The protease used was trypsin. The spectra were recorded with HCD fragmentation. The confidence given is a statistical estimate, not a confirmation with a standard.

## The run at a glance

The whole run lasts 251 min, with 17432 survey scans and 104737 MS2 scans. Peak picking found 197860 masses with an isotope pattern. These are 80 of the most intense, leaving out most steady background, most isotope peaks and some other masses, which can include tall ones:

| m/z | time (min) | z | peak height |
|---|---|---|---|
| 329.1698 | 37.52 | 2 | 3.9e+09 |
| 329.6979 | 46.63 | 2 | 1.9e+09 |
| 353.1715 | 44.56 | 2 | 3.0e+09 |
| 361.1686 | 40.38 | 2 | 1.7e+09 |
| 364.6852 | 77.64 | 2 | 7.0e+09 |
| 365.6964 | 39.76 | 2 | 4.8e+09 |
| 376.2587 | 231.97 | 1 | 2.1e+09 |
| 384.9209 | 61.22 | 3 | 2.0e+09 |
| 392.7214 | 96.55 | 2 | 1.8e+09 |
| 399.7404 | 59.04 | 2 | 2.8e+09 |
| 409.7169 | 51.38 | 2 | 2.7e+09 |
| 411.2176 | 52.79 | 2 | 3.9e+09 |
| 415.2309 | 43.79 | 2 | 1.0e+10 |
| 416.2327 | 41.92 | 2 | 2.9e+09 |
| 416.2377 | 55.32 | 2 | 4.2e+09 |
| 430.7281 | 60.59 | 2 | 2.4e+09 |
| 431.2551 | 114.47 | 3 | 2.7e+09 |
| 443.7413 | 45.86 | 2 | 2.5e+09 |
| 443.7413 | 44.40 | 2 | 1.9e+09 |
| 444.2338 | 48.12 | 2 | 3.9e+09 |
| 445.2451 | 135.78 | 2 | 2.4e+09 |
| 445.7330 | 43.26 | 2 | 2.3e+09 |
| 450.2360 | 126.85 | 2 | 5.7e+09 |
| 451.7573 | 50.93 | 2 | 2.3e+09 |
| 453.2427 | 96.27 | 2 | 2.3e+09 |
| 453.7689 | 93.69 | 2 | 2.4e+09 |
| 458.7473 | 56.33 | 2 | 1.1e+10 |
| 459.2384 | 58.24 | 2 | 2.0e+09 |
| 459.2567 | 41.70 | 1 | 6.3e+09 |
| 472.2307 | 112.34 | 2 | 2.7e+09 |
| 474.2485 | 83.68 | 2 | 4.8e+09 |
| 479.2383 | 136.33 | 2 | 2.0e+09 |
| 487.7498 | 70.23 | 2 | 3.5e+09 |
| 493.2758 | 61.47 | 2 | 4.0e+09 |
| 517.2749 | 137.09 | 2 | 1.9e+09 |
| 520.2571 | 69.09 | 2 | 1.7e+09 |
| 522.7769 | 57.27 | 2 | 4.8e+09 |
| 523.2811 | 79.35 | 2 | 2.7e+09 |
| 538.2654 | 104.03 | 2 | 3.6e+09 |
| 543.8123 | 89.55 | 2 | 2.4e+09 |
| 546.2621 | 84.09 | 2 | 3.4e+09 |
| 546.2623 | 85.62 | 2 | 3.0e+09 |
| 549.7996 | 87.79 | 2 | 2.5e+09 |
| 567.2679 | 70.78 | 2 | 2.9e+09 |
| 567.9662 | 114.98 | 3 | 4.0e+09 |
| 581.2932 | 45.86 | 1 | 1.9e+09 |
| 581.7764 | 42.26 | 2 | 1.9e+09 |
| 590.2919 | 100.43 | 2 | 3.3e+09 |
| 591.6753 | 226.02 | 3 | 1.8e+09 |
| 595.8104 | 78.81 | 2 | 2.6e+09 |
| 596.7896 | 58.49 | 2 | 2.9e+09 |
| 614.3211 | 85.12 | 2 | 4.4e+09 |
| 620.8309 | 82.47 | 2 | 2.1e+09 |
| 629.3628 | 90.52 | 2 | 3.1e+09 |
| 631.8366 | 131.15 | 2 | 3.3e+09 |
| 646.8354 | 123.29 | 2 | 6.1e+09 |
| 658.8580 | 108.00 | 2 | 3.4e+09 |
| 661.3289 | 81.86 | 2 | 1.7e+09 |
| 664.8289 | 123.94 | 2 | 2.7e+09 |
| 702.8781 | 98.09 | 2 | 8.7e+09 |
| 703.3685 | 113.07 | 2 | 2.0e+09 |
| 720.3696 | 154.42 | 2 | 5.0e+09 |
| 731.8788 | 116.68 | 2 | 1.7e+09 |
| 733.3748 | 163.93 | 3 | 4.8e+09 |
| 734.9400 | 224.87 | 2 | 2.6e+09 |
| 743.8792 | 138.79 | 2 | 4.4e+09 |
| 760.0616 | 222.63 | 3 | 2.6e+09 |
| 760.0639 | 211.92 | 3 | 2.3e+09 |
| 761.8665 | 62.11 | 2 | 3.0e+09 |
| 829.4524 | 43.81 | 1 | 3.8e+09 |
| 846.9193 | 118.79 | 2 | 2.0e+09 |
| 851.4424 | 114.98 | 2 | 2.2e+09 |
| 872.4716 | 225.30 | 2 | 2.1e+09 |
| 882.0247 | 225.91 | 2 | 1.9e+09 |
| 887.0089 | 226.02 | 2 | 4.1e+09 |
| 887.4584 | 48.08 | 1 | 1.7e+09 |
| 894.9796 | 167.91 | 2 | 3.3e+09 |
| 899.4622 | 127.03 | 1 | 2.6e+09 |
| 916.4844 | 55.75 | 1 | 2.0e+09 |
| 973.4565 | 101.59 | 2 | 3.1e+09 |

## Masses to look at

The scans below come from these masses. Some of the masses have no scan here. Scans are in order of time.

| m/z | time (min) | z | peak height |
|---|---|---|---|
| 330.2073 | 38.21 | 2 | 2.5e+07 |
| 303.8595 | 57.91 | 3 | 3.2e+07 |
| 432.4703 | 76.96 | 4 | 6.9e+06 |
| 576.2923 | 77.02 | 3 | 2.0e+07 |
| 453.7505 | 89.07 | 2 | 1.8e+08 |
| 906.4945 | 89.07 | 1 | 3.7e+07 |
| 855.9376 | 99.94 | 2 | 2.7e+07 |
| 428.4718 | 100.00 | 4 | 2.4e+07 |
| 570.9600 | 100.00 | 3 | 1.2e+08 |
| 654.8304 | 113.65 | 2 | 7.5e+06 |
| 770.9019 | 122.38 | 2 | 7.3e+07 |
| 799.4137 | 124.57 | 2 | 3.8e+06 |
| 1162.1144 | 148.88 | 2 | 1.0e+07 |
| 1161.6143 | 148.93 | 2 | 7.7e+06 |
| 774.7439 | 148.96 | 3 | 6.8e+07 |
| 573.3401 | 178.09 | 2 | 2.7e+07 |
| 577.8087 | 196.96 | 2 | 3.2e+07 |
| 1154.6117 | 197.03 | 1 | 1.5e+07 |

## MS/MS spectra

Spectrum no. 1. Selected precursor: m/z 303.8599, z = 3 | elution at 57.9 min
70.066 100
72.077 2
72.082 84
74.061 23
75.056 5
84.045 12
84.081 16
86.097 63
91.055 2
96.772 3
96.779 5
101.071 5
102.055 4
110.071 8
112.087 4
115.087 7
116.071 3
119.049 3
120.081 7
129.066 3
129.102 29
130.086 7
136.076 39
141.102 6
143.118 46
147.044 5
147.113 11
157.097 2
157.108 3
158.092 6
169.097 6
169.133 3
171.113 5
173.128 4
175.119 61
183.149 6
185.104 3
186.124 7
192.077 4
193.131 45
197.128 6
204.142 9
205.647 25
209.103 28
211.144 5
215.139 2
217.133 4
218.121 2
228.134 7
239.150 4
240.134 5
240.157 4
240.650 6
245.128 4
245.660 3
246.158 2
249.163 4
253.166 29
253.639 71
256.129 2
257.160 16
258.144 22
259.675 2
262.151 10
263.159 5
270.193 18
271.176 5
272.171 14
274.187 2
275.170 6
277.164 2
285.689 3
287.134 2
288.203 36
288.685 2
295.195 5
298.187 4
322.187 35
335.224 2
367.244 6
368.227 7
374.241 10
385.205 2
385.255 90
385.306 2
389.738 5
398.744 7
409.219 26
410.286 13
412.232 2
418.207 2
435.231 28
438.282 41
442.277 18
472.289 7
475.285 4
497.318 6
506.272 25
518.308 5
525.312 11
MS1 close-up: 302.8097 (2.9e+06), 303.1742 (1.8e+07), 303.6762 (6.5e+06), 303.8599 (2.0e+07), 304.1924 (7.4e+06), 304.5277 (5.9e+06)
Best candidate: LRPASPLR [99%]
Assignments: y1 (175.119) | y2 (288.203) | y3 (385.255) | y3(2+) (193.131) | y4 (472.289) | y7(2+) (398.744) | b2 (270.193) | b3 (367.244) | b4 (438.282) | b5 (525.312) | b5(2+) (263.159) | b7(2+) (368.227) | y1-H2O (157.108) | y1-NH3 (158.092) | y2-NH3 (271.176) | y4-NH3(2+) (228.134) | y7-H2O(2+) (389.738) | b2-NH3 (253.166) | a4 (410.286) | a5 (497.318) | precursor-NH3(3+) (298.187) | internal-PA-CO (141.102) | internal-PA (169.097) | internal-PL-CO (183.149) | internal-PL (211.144) | internal-PAS (256.129) | internal-RPAS (412.232) | P immonium (70.066) | L/I immonium (86.097) | R-NH3 immonium (112.087)

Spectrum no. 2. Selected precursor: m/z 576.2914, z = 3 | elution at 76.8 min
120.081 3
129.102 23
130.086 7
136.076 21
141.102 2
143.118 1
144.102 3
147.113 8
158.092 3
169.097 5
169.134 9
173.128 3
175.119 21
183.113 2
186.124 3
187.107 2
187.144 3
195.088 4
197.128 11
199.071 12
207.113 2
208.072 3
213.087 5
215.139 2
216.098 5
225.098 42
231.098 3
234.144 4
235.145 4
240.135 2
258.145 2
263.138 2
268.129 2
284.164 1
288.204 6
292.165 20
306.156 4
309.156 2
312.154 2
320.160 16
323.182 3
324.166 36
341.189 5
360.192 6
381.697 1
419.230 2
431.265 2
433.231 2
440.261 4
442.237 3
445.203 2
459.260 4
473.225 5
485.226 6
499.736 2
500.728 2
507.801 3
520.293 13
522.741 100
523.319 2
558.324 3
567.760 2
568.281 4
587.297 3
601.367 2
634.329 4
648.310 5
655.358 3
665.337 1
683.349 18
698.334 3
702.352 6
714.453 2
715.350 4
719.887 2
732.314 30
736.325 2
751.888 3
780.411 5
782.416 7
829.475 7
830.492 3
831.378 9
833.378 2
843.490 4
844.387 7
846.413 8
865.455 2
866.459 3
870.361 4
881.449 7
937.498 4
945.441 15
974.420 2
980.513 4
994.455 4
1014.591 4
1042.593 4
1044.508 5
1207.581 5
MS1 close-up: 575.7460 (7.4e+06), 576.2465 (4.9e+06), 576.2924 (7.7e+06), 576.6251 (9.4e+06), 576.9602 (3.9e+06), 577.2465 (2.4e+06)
Best candidate: SHVPVYVTEQM(+15.99)VGHK [99%]
Assignments: y1 (147.113) | y3 (341.189) | y4 (440.261) | y5 (587.297) | y6 (715.350) | y7 (844.387) | y8 (945.441) | y8(2+) (473.225) | y9 (1044.508) | y10 (1207.581) | y12(2+) (702.352) | y13(2+) (751.888) | b2 (225.098) | b3 (324.166) | b5 (520.293) | b6 (683.349) | b7 (782.416) | b8(2+) (442.237) | y1-H2O (129.102) | y1-NH3 (130.086) | y3-H2O (323.182) | y6-NH3 (698.334) | y8-CH4SO (881.449) | y9-CH4SO (980.513) | y13-CH4SO(2+) (719.887) | b3-H2O (306.156) | b6-H2O (665.337) | b8-H2O (865.455) | b8-H2O(2+) (433.231) | a6 (655.358) | internal-VP-CO (169.134) | internal-GH (195.088) | internal-VP (197.128) | internal-TE-H2O (213.087) | internal-TE (231.098) | internal-VY-CO (235.145) | internal-VY (263.138) | internal-PVY (360.192) | internal-VPVY (459.260) | Y immonium (136.076)

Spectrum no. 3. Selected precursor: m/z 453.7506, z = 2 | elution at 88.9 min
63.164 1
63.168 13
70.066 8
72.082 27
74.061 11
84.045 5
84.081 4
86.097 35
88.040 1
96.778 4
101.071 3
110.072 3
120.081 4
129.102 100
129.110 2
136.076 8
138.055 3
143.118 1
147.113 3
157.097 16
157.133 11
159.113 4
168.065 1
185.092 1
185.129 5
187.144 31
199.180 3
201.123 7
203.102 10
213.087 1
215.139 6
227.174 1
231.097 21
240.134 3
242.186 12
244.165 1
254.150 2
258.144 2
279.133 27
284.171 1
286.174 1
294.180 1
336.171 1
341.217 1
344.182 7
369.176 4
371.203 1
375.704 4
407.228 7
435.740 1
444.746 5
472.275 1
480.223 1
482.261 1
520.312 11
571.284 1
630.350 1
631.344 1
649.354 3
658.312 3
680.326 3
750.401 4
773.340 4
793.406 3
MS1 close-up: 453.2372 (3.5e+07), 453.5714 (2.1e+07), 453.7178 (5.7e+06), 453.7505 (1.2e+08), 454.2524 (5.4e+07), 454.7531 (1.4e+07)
Best candidate: GVTEIKPY [99%]
Assignments: y2 (279.133) | y3 (407.228) | y4 (520.312) | y5 (649.354) | y6 (750.401) | y6(2+) (375.704) | b2 (157.097) | b3 (258.144) | y5-H2O (631.344) | b3-H2O (240.134) | b4-H2O (369.176) | b5-H2O (482.261) | a2 (129.102) | precursor-H2O(2+) (444.746) | internal-VT (201.123) | internal-TE-CO (203.102) | internal-TE-H2O (213.087) | internal-TE (231.097) | internal-IK (242.186) | internal-TEI (344.182) | internal-TEIK (472.275) | P immonium (70.066) | V immonium (72.082) | T immonium (74.061) | E-H2O immonium (84.045) | K-NH3 immonium (84.081) | L/I immonium (86.097) | Y immonium (136.076)

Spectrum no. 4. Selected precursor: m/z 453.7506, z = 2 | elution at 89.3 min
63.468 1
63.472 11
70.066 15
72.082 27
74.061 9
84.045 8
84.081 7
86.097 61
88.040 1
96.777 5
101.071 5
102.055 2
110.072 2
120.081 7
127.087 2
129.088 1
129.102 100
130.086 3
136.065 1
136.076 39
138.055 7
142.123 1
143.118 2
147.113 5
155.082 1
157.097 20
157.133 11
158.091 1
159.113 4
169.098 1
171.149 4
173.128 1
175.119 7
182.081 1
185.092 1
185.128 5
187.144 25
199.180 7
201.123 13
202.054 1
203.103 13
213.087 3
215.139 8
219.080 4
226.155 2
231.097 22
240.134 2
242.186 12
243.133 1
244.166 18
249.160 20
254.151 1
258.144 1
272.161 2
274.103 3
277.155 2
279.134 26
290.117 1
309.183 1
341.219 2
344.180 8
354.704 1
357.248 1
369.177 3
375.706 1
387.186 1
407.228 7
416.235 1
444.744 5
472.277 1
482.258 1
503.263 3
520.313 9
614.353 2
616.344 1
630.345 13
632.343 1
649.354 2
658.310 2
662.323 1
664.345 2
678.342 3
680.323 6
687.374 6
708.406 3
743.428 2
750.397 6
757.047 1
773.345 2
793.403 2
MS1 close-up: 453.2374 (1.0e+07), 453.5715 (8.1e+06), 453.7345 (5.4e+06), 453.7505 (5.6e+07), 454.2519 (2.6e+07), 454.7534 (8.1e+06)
The same precursor as scan 3 and at about the same time. Shared peaks include that scan's b2, b3, y2, y3, y4, y5, y6 and y6(2+).
Best candidate: GVTEIKPY [99%]
Assignments: y1 (182.081) | y2 (279.134) | y3 (407.228) | y4 (520.313) | y5 (649.354) | y6 (750.397) | y6(2+) (375.706) | b2 (157.097) | b3 (258.144) | b4 (387.186) | y7-H2O(2+) (416.235) | b3-H2O (240.134) | b4-H2O (369.177) | b5-H2O (482.258) | a2 (129.102) | precursor-H2O(2+) (444.744) | internal-VT-CO (173.128) | internal-VT (201.123) | internal-TE-CO (203.103) | internal-TE-H2O (213.087) | internal-EI-CO (215.139) | internal-KP (226.155) | internal-TE (231.097) | internal-IK (242.186) | internal-EI (243.133) | internal-TEI (344.180) | internal-TEIK (472.277) | P immonium (70.066) | V immonium (72.082) | T immonium (74.061) | E-H2O immonium (84.045) | K-NH3 immonium (84.081) | L/I immonium (86.097) | E immonium (102.055) | Y immonium (136.076)

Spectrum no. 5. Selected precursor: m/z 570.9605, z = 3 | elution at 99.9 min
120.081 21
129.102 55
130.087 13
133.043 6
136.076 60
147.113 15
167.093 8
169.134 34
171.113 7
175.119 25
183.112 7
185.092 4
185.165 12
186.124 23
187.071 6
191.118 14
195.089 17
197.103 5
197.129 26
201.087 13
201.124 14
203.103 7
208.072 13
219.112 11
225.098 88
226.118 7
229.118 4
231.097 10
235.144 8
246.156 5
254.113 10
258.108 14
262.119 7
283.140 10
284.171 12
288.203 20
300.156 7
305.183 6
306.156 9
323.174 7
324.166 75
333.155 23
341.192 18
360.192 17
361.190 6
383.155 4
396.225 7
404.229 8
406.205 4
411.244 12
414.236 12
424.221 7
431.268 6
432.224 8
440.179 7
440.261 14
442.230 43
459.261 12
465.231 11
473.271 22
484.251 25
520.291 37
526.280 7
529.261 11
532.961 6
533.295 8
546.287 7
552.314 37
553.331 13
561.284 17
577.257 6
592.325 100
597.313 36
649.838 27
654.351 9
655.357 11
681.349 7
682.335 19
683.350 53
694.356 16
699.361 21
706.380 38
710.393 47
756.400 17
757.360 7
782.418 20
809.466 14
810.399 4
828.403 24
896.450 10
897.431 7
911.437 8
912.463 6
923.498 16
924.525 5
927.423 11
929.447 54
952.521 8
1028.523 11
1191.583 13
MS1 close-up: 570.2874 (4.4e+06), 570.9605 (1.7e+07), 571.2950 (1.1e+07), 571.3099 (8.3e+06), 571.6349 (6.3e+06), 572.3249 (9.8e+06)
Compared with scan 2, this peptide measures about 15.99 Da lighter. The peaks in common include that scan's b2, b3, b5, b6, b7, y1, y3 and y4. Shifted by that mass, divided by the ion's charge: scan 2's y6 to 699.361, y7 to 828.403, y8 to 929.447, y8(2+) to 465.231, y9 to 1028.523.
Best candidate: SHVPVYVTEQMVGHK [99%]
Assignments: y1 (147.113) | y2 (284.171) | y3 (341.192) | y4 (440.261) | y6 (699.361) | y7 (828.403) | y8 (929.447) | y8(2+) (465.231) | y9 (1028.523) | y10 (1191.583) | y12(2+) (694.356) | b2 (225.098) | b3 (324.166) | b5 (520.291) | b6 (683.350) | b7 (782.418) | y1-H2O (129.102) | y1-NH3 (130.087) | y6-NH3 (682.335) | y7-H2O (810.399) | y8-H2O (911.437) | b3-H2O (306.156) | a2 (197.103) | a6 (655.357) | internal-PVY (360.192) | internal-VPVY (459.261) | Y immonium (136.076) | internal-PVY M+1 (361.190)

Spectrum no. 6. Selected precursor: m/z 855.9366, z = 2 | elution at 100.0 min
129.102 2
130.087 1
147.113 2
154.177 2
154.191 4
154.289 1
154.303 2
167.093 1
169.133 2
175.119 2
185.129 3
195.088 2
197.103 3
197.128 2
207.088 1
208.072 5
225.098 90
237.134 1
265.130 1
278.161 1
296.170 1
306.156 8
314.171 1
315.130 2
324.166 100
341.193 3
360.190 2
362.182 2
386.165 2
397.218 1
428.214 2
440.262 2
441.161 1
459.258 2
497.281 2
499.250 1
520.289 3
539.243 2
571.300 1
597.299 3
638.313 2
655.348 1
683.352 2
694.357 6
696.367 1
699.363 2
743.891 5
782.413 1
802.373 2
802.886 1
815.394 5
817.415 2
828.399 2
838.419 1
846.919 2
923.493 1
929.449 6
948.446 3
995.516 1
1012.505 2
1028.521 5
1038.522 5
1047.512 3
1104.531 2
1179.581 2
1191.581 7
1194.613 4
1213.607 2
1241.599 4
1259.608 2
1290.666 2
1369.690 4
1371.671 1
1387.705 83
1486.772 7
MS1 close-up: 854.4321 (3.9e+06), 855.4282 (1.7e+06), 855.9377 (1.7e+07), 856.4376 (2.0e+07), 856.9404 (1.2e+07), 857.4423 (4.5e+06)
Same neutral mass as scan 5, in a different charge state and at about the same time. The peaks in common include scan 5's y3, y4, y6, y7, y8, y9, y10 and y12(2+).
Best candidate: SHVPVYVTEQMVGHK [99%]
Assignments: y1 (147.113) | y3 (341.193) | y4 (440.262) | y5 (571.300) | y6 (699.363) | y7 (828.399) | y8 (929.449) | y9 (1028.521) | y10 (1191.581) | y11 (1290.666) | y12 (1387.705) | y12(2+) (694.357) | y13 (1486.772) | y13(2+) (743.891) | b2 (225.098) | b3 (324.166) | b5 (520.289) | b6 (683.352) | b7 (782.413) | b9 (1012.505) | y1-H2O (129.102) | y1-NH3 (130.087) | y12-H2O (1369.690) | b2-H2O (207.088) | b3-H2O (306.156) | a2 (197.103) | a3 (296.170) | a6 (655.348) | precursor-H2O(2+) (846.919) | internal-GH-CO (167.093) | internal-VP-CO (169.133) | internal-GH (195.088) | internal-VP (197.128) | internal-HV (237.134) | internal-PVY (360.190) | internal-VPVY (459.258)

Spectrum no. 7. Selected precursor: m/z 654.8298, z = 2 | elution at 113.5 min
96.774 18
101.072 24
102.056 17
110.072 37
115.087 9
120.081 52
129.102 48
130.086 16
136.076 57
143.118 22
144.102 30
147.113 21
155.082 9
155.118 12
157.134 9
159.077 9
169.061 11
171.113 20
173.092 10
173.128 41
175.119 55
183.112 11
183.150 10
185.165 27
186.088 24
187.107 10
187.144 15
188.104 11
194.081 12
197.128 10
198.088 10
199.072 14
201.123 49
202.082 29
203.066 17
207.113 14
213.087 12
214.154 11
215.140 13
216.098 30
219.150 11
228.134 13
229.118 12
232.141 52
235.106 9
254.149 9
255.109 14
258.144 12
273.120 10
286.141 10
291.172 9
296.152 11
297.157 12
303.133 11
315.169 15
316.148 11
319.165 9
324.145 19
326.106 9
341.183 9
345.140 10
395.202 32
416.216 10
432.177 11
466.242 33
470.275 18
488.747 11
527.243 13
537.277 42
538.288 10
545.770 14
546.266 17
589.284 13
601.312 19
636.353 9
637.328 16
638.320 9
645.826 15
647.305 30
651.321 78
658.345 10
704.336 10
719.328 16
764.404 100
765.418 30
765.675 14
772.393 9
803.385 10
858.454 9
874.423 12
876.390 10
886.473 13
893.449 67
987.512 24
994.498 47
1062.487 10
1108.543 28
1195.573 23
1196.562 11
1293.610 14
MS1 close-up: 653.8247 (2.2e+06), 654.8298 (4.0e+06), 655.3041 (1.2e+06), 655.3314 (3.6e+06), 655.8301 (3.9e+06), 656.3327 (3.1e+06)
Best candidate: LSNTELNSAFGR [99%]
Assignments: y1 (175.119) | y2 (232.141) | y5 (537.277) | y6 (651.321) | y7 (764.404) | y8 (893.449) | y9 (994.498) | y10 (1108.543) | y11 (1195.573) | b2 (201.123) | b3 (315.169) | b4 (416.216) | b6 (658.345) | b7 (772.393) | y9-H2O(2+) (488.747) | y10-H2O(2+) (545.770) | y10-NH3(2+) (546.266) | y11-H2O(2+) (589.284) | b2-H2O (183.112) | b3-H2O (297.157) | b5-H2O (527.243) | a2 (173.128) | precursor-H2O(2+) (645.826) | internal-NSA-H2O (255.109) | internal-NSA (273.120) | internal-SNT (303.133) | internal-NTE (345.140) | internal-SNTE (432.177) | E immonium (102.056) | F immonium (120.081) | y5 M+1 (538.288) | y7 M+1 (765.418) | y11 M+1 (1196.562)

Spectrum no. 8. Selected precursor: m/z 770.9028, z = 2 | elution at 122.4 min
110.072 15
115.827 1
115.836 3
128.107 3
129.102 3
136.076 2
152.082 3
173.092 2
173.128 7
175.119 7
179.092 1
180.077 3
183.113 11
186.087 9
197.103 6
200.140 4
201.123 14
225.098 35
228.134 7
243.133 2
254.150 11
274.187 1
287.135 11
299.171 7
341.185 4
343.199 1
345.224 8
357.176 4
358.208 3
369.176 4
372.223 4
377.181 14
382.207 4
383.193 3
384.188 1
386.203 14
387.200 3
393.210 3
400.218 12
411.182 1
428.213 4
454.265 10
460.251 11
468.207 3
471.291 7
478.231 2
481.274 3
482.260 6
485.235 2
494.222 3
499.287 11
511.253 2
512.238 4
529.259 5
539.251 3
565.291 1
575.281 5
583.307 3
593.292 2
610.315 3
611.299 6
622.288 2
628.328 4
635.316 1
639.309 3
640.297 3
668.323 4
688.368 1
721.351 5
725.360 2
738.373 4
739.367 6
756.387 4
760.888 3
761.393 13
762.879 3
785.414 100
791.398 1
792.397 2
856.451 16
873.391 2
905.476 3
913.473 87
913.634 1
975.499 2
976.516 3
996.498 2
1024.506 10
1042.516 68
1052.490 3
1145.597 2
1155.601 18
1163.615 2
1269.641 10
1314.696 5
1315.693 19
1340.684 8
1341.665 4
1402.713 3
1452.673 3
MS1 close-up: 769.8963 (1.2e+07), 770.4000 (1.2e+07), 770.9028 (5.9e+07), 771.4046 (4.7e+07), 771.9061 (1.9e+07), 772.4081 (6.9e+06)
Best candidate: VTANLEGAPIDDAVR [99%]
Assignments: y1 (175.119) | y2 (274.187) | y3 (345.224) | y4 (460.251) | y5 (575.281) | y6 (688.368) | y7 (785.414) | y7(2+) (393.210) | y8 (856.451) | y9 (913.473) | y10 (1042.516) | y11 (1155.601) | y12 (1269.641) | y13 (1340.684) | b2 (201.123) | b4 (386.203) | b5 (499.287) | b6 (628.328) | b8 (756.387) | y10-H2O (1024.506) | b2-H2O (183.113) | b3-H2O (254.150) | b4-NH3 (369.176) | b5-H2O (481.274) | b5-NH3 (482.260) | b6-H2O (610.315) | b6-NH3 (611.299) | b7-NH3 (668.323) | b8-H2O (738.373) | b8-NH3 (739.367) | a2 (173.128) | a4 (358.208) | a5 (471.291) | internal-TA (173.092) | internal-AN (186.087) | internal-NL-CO (200.140) | internal-NL (228.134) | internal-LE (243.133) | internal-TAN (287.135) | internal-ANL (299.171) | internal-NLE (357.176) | internal-TANL (400.218) | internal-ANLE (428.213) | internal-PIDDA (512.238) | b4 M+1 (387.200) | y13 M+1 (1341.665)

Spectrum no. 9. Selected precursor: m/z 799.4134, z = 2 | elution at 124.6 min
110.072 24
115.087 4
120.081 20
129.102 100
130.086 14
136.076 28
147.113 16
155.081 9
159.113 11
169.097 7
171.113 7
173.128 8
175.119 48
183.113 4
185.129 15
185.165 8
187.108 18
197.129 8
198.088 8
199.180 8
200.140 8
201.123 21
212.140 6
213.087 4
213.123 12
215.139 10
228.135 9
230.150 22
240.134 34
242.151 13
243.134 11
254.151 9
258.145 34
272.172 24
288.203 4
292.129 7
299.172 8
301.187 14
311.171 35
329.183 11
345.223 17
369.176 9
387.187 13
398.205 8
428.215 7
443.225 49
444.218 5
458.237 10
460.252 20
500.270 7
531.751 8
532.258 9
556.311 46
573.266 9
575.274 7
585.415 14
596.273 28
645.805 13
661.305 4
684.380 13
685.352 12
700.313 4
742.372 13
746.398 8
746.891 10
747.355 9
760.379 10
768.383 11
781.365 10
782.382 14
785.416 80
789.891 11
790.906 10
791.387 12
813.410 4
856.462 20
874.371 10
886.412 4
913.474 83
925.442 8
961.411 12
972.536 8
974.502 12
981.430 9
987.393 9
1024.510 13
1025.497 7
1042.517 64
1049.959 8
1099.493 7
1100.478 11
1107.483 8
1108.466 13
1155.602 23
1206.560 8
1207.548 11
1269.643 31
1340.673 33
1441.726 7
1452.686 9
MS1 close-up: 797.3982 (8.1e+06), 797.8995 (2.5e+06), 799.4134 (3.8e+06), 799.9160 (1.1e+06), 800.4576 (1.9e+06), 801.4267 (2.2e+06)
Against scan 8, the neutral mass is about 57.02 Da heavier. Shared peaks include that scan's y4, y5, y7, y9, y10, y11, y12 and y13. Shifted by that mass: scan 8's b2 to 258.145, b4 to 443.225, b5 to 556.311, b6 to 685.352, b8 to 813.410.
Best candidate: (+57.02)-VTANLEGAPIDDAVR [85%]
Assignments: y1 (175.119) | y3 (345.223) | y4 (460.252) | y5 (575.274) | y7 (785.416) | y9 (913.474) | y10 (1042.517) | y11 (1155.602) | y12 (1269.643) | y13 (1340.673) | y14 (1441.726) | b2 (258.145) | b3 (329.183) | b4 (443.225) | b5 (556.311) | b6 (685.352) | b7 (742.372) | b8 (813.410) | y7-NH3 (768.383) | y10-H2O (1024.510) | y10-NH3 (1025.497) | b2-H2O (240.134) | b3-H2O (311.171) | a1 (129.102) | a2 (230.150) | a3 (301.187) | precursor-NH3(2+) (790.906) | internal-AP (169.097) | internal-AV (171.113) | internal-NL-CO (200.140) | internal-LE-CO (215.139) | internal-NL (228.135) | internal-LE (243.134) | internal-ANL (299.172) | internal-ANLE (428.215)

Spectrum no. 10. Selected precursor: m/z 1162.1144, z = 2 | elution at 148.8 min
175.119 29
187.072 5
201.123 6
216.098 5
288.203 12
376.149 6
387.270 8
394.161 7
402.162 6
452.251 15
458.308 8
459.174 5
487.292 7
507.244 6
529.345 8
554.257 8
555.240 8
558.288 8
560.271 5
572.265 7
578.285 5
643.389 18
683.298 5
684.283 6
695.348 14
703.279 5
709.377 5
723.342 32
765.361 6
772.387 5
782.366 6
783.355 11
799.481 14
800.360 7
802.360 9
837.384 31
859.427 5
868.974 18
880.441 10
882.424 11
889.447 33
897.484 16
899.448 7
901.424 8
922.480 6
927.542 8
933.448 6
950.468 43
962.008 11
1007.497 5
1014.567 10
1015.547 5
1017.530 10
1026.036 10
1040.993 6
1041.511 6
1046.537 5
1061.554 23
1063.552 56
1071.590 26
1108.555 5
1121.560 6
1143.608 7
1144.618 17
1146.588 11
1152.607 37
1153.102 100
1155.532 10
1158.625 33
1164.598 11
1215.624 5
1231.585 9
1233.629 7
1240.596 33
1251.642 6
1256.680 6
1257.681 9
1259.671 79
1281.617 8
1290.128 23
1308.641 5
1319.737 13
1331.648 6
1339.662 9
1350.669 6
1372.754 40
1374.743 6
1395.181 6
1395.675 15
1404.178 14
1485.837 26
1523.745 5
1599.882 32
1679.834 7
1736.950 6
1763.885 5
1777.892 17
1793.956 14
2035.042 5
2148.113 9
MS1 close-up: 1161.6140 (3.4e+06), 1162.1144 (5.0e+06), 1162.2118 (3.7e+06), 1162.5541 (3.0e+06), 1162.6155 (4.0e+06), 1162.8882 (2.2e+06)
Best candidate: SLAQEGHNLITSGSQGVNAAVIR at M+1 [99%]
Assignments: y1 (175.119) | y2 (288.203) | y3 (387.270) | y4 (458.308) | y5 (529.345) | y6 (643.389) | y8 (799.481) | y9 (927.542) | y10 (1014.567) | y11 (1071.590) | y12 (1158.625) | y13 (1259.671) | y14 (1372.754) | y15 (1485.837) | y16 (1599.882) | y17 (1736.950) | y17(2+) (868.974) | y18 (1793.956) | y18(2+) (897.484) | y19(2+) (962.008) | y20(2+) (1026.036) | y21(2+) (1061.554) | b2 (201.123) | b7 (723.342) | b8 (837.384) | b9 (950.468) | b10 (1063.552) | b11 (1164.598) | b12 (1251.642) | b14 (1395.675) | b15 (1523.745) | b17 (1679.834) | b22 (2148.113) | y20-NH3(2+) (1017.530) | b9-NH3 (933.448) | b11-H2O (1146.588) | b12-H2O (1233.629) | b16-NH3(2+) (782.366) | a7 (695.348) | a9 (922.480) | precursor-H2O(2+) (1152.607) | precursor-NH3(2+) (1153.102) | internal-EG (187.072) | internal-SQ (216.098)

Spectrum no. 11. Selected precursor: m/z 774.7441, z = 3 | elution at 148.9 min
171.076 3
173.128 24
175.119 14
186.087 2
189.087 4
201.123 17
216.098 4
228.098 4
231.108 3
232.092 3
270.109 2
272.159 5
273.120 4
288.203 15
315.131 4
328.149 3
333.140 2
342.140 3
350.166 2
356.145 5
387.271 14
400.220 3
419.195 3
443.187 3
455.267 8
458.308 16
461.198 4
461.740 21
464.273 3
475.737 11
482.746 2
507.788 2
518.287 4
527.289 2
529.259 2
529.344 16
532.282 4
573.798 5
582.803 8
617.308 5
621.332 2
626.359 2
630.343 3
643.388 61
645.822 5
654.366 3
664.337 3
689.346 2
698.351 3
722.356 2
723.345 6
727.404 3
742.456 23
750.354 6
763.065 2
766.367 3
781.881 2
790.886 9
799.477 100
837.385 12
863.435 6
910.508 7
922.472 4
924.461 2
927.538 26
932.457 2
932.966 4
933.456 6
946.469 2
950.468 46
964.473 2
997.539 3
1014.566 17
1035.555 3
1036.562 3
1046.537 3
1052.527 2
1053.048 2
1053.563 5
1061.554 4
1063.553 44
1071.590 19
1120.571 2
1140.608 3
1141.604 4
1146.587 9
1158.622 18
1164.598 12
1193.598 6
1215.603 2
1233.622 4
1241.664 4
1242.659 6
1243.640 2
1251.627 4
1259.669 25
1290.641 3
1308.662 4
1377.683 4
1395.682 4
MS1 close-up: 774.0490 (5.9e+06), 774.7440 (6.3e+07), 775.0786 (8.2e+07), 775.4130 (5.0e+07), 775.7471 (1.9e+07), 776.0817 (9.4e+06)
Best candidate: SLAQEGHNLITSGSQGVNAAVIR [99%]
Assignments: y1 (175.119) | y2 (288.203) | y3 (387.271) | y4 (458.308) | y5 (529.344) | y6 (643.388) | y7 (742.456) | y8 (799.477) | y9 (927.538) | y9(2+) (464.273) | y10 (1014.566) | y10(2+) (507.788) | y11 (1071.590) | y12 (1158.622) | y13 (1259.669) | y13(2+) (630.343) | y21(2+) (1061.554) | b2 (201.123) | b3 (272.159) | b4 (400.220) | b5 (529.259) | b7 (723.345) | b8 (837.385) | b8(2+) (419.195) | b9 (950.468) | b9(2+) (475.737) | b10 (1063.553) | b10(2+) (532.282) | b11 (1164.598) | b11(2+) (582.803) | b12 (1251.627) | b13 (1308.662) | b14 (1395.682) | b14(2+) (698.351) | b16(2+) (790.886) | b19(2+) (932.966) | y6-NH3 (626.359) | y9-NH3 (910.508) | y10-NH3 (997.539) | y11-H2O(2+) (527.289) | y12-H2O (1140.608) | y12-NH3 (1141.604) | y13-H2O (1241.664) | y13-H2O(2+) (621.332) | y21-NH3(2+) (1053.048) | b9-H2O (932.457) | b11-H2O (1146.587) | b11-H2O(2+) (573.798) | b12-H2O (1233.622) | b13-H2O (1290.641) | b13-H2O(2+) (645.822) | b14-H2O (1377.683) | b14-H2O(2+) (689.346) | b16-H2O(2+) (781.881) | a2 (173.128) | a9 (922.472) | a10 (1035.555) | internal-TS-H2O (171.076) | internal-QG (186.087) | internal-TS (189.087) | internal-SQ (216.098) | internal-SGS (232.092) | internal-GSQ (273.120) | internal-QEG (315.131) | internal-TSGS (333.140) | b19(2+) M+1 (933.456) | a10 M+1 (1036.562) | y21-NH3(2+) M+1 (1053.563) | y13-H2O M+1 (1242.659)

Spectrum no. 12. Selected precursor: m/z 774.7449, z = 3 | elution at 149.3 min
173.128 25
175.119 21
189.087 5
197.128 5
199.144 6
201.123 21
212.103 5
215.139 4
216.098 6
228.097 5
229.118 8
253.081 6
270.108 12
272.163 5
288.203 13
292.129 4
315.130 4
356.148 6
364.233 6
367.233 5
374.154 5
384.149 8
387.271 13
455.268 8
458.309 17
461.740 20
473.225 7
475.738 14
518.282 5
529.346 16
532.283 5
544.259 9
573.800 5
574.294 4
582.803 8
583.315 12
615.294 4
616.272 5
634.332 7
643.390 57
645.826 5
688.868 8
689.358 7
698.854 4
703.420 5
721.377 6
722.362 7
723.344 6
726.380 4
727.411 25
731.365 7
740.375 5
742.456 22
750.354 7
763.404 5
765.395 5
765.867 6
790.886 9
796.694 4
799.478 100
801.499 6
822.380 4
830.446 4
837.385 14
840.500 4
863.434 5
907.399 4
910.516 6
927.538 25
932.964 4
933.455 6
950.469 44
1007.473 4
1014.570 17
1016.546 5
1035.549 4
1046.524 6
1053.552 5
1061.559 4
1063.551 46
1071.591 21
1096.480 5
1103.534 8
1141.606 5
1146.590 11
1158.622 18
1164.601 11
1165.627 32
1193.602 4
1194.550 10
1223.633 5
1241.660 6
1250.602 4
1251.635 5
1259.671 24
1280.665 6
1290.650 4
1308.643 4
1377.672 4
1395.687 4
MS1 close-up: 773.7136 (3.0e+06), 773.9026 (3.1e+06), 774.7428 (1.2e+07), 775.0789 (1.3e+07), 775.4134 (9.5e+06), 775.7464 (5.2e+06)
Same precursor as scan 11 and at about the same time. Recurring here: that scan's y7, y8, y9, y10, y11, y12, y13 and y21(2+).
Best candidate: SLAQEGHNLITSGSQGVNAAVIR [99%]
Assignments: y1 (175.119) | y2 (288.203) | y3 (387.271) | y4 (458.309) | y5 (529.346) | y6 (643.390) | y7 (742.456) | y8 (799.478) | y9 (927.538) | y10 (1014.570) | y11 (1071.591) | y12 (1158.622) | y13 (1259.671) | y21(2+) (1061.559) | b2 (201.123) | b3 (272.163) | b7 (723.344) | b8 (837.385) | b9 (950.469) | b9(2+) (475.738) | b10 (1063.551) | b10(2+) (532.283) | b11 (1164.601) | b11(2+) (582.803) | b12 (1251.635) | b13 (1308.643) | b14 (1395.687) | b16(2+) (790.886) | b19(2+) (932.964) | y9-NH3 (910.516) | y12-NH3 (1141.606) | y13-H2O (1241.660) | b10-NH3 (1046.524) | b11-H2O (1146.590) | b11-H2O(2+) (573.800) | b11-NH3(2+) (574.294) | b13-H2O (1290.650) | b13-H2O(2+) (645.826) | b14-H2O (1377.672) | a2 (173.128) | a10 (1035.549) | a12 (1223.633) | a13 (1280.665) | internal-TS (189.087) | internal-IT-H2O (197.128) | internal-IT (215.139) | internal-SQ (216.098) | internal-QEG (315.130) | b19(2+) M+1 (933.455)

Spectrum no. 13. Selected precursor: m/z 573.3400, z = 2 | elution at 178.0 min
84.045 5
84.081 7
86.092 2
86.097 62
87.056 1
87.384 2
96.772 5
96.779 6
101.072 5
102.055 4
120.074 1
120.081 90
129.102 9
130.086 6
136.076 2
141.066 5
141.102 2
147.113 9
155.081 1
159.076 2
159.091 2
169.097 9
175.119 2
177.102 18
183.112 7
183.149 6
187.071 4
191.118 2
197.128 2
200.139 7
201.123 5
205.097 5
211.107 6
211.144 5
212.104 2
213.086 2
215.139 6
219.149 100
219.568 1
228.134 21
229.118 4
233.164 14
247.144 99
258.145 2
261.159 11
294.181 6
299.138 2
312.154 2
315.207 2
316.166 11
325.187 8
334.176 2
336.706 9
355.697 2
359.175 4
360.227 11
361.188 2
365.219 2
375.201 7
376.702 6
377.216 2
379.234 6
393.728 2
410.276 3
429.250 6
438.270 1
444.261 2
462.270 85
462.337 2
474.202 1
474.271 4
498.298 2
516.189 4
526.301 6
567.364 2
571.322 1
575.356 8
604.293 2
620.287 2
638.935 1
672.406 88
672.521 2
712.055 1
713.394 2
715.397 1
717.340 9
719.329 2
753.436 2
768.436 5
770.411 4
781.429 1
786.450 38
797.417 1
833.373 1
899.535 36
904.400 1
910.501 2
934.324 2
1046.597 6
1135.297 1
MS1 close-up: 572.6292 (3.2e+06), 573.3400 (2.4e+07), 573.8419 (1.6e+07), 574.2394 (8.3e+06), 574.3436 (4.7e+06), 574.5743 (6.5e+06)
Best candidate: VFLNPLPAFK [50%] / VFLNPIPAFK [50%]
Leucine and isoleucine cannot be told apart here.
Assignments for the leading candidate: y1 (147.113) | y2 (294.181) | y3 (365.219) | y4 (462.270) | y5 (575.356) | y6 (672.406) | y6(2+) (336.706) | y7 (786.450) | y7(2+) (393.728) | y8 (899.535) | y9 (1046.597) | b2 (247.144) | b3 (360.227) | b4 (474.271) | b5 (571.322) | y1-H2O (129.102) | y1-NH3 (130.086) | y4-H2O (444.261) | a2 (219.149) | internal-PA-CO (141.102) | internal-PA (169.097) | internal-PL-CO (183.149) | internal-LN-CO (200.139) | internal-PL (211.144) | internal-NP (212.104) | internal-LN (228.134) | internal-FL-CO (233.164) | internal-FL (261.159) | internal-PAF (316.166) | internal-LNP (325.187) | internal-FLN (375.201) | internal-PLPA (379.234) | internal-LPAF (429.250) | internal-LNPL (438.270) | internal-PLPAF (526.301) | K-NH3 immonium (84.081) | L/I immonium (86.097) | N immonium (87.056) | F immonium (120.081)

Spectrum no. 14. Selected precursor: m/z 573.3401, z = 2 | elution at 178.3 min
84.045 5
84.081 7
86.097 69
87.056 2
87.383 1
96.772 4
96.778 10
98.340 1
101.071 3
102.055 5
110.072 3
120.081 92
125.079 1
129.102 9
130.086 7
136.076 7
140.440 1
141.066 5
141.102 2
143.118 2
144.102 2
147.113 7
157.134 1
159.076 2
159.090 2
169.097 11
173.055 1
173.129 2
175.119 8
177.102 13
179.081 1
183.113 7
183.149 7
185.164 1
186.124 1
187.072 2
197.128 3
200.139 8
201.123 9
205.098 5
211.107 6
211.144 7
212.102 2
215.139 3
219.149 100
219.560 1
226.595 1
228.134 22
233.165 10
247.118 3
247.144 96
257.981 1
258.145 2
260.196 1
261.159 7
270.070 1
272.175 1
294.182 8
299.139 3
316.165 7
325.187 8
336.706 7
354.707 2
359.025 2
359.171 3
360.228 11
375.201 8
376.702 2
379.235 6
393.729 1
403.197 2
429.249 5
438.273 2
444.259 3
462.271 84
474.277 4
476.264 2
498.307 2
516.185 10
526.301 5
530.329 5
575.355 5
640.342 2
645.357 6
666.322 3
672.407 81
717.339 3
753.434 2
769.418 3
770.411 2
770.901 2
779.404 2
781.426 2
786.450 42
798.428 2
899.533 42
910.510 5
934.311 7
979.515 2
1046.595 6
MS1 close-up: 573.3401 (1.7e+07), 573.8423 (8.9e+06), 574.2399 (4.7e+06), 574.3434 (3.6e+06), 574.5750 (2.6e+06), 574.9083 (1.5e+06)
Best candidate: VFLNPLPAFK [50%] / VFLNPIPAFK [50%]
Leucine and isoleucine cannot be told apart here.
Assignments for the leading candidate: y1 (147.113) | y2 (294.182) | y4 (462.271) | y5 (575.355) | y6 (672.407) | y6(2+) (336.706) | y7 (786.450) | y7(2+) (393.729) | y8 (899.533) | y9 (1046.595) | b2 (247.144) | b3 (360.228) | y1-H2O (129.102) | y1-NH3 (130.086) | y4-H2O (444.259) | y7-NH3 (769.418) | a2 (219.149) | internal-PA-CO (141.102) | internal-PA (169.097) | internal-PL-CO (183.149) | internal-LN-CO (200.139) | internal-PL (211.144) | internal-NP (212.102) | internal-LN (228.134) | internal-FL-CO (233.165) | internal-FL (261.159) | internal-PAF (316.165) | internal-LNP (325.187) | internal-FLN (375.201) | internal-PLPA (379.235) | internal-LPAF (429.249) | internal-LNPL (438.273) | internal-PLPAF (526.301) | K-NH3 immonium (84.081) | L/I immonium (86.097) | N immonium (87.056) | F immonium (120.081) | y7-NH3 M+1 (770.411)

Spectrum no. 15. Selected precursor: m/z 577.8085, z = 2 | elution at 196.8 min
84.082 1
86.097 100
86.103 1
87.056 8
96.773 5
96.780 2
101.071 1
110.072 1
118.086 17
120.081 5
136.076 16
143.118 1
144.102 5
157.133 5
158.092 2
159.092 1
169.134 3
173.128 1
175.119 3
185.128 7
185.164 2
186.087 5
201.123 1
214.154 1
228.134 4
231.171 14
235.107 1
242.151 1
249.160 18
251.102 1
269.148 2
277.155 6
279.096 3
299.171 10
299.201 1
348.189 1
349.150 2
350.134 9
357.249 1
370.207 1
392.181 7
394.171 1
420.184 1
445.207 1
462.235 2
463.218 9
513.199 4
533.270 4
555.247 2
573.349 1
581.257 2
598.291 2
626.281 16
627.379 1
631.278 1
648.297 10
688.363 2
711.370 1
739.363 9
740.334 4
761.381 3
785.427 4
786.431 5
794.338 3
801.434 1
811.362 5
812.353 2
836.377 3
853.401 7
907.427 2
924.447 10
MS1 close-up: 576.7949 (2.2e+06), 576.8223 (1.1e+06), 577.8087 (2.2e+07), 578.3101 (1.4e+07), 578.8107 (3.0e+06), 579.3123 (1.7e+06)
Best candidate: YLDYAINALV [99%]
Assignments: y1 (118.086) | y2 (231.171) | b2 (277.155) | b3 (392.181) | b4 (555.247) | b5 (626.281) | b6 (739.363) | b7 (853.401) | b8 (924.447) | b7-NH3 (836.377) | b8-NH3 (907.427) | a2 (249.160) | a5 (598.291) | a6 (711.370) | internal-AI-CO (157.133) | internal-NA-CO (158.092) | internal-AI (185.128) | internal-NA (186.087) | internal-IN (228.134) | internal-YA (235.107) | internal-DY-CO (251.102) | internal-DY (279.096) | internal-AIN (299.171) | internal-YAI (348.189) | internal-DYA (350.134) | internal-AINA (370.207) | internal-YAIN (462.235) | internal-LDYA (463.218) | L/I immonium (86.097) | N immonium (87.056) | Y immonium (136.076)

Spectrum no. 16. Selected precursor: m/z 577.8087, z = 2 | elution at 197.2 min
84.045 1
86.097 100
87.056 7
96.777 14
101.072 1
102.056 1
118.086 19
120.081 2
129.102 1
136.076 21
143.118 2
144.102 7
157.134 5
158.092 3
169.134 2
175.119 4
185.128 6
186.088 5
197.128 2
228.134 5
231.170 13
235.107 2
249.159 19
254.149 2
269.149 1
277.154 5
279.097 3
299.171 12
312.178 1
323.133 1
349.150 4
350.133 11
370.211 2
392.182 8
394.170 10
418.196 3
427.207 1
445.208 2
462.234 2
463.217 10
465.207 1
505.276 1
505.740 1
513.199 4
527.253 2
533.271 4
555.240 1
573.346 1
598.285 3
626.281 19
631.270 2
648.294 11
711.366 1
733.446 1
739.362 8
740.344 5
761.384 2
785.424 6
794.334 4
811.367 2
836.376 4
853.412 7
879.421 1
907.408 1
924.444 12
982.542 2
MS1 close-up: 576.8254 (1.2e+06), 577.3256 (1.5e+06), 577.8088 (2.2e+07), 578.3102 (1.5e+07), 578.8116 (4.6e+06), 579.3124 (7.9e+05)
Same precursor as scan 15 and at about the same time. Recurring here: scan 15's b3, b4, b5, b6, b7, b8, y1 and y2.
Best candidate: YLDYAINALV [99%]
Assignments: y1 (118.086) | y2 (231.170) | b2 (277.154) | b3 (392.182) | b4 (555.240) | b5 (626.281) | b6 (739.362) | b7 (853.412) | b8 (924.444) | b7-NH3 (836.376) | b8-NH3 (907.408) | a2 (249.159) | a4 (527.253) | a5 (598.285) | a6 (711.366) | internal-AI-CO (157.134) | internal-NA-CO (158.092) | internal-AI (185.128) | internal-NA (186.088) | internal-IN (228.134) | internal-YA (235.107) | internal-DY (279.097) | internal-AIN (299.171) | internal-DYA (350.133) | internal-AINA (370.211) | internal-YAIN (462.234) | internal-LDYA (463.217) | L/I immonium (86.097) | N immonium (87.056) | Y immonium (136.076)

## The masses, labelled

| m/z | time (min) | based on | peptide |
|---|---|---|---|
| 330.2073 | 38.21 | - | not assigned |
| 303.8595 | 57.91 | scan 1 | LRPASPLR |
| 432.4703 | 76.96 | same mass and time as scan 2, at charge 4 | SHVPVYVTEQM(+15.99)VGHK |
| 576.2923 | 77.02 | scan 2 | SHVPVYVTEQM(+15.99)VGHK |
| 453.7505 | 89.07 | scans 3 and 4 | GVTEIKPY |
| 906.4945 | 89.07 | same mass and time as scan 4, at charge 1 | GVTEIKPY |
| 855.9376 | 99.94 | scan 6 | SHVPVYVTEQMVGHK |
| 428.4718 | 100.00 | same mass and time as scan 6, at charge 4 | SHVPVYVTEQMVGHK |
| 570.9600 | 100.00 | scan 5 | SHVPVYVTEQMVGHK |
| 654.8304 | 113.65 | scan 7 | LSNTELNSAFGR |
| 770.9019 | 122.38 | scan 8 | VTANLEGAPIDDAVR |
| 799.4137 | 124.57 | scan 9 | (+57.02)-VTANLEGAPIDDAVR |
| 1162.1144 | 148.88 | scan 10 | SLAQEGHNLITSGSQGVNAAVIR at M+1 |
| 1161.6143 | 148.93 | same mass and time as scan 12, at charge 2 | SLAQEGHNLITSGSQGVNAAVIR |
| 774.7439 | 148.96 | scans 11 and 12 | SLAQEGHNLITSGSQGVNAAVIR |
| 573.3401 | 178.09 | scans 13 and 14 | VFLNPLPAFK (I or L uncertain) |
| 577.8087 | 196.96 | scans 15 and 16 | YLDYAINALV |
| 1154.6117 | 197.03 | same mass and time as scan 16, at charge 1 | YLDYAINALV |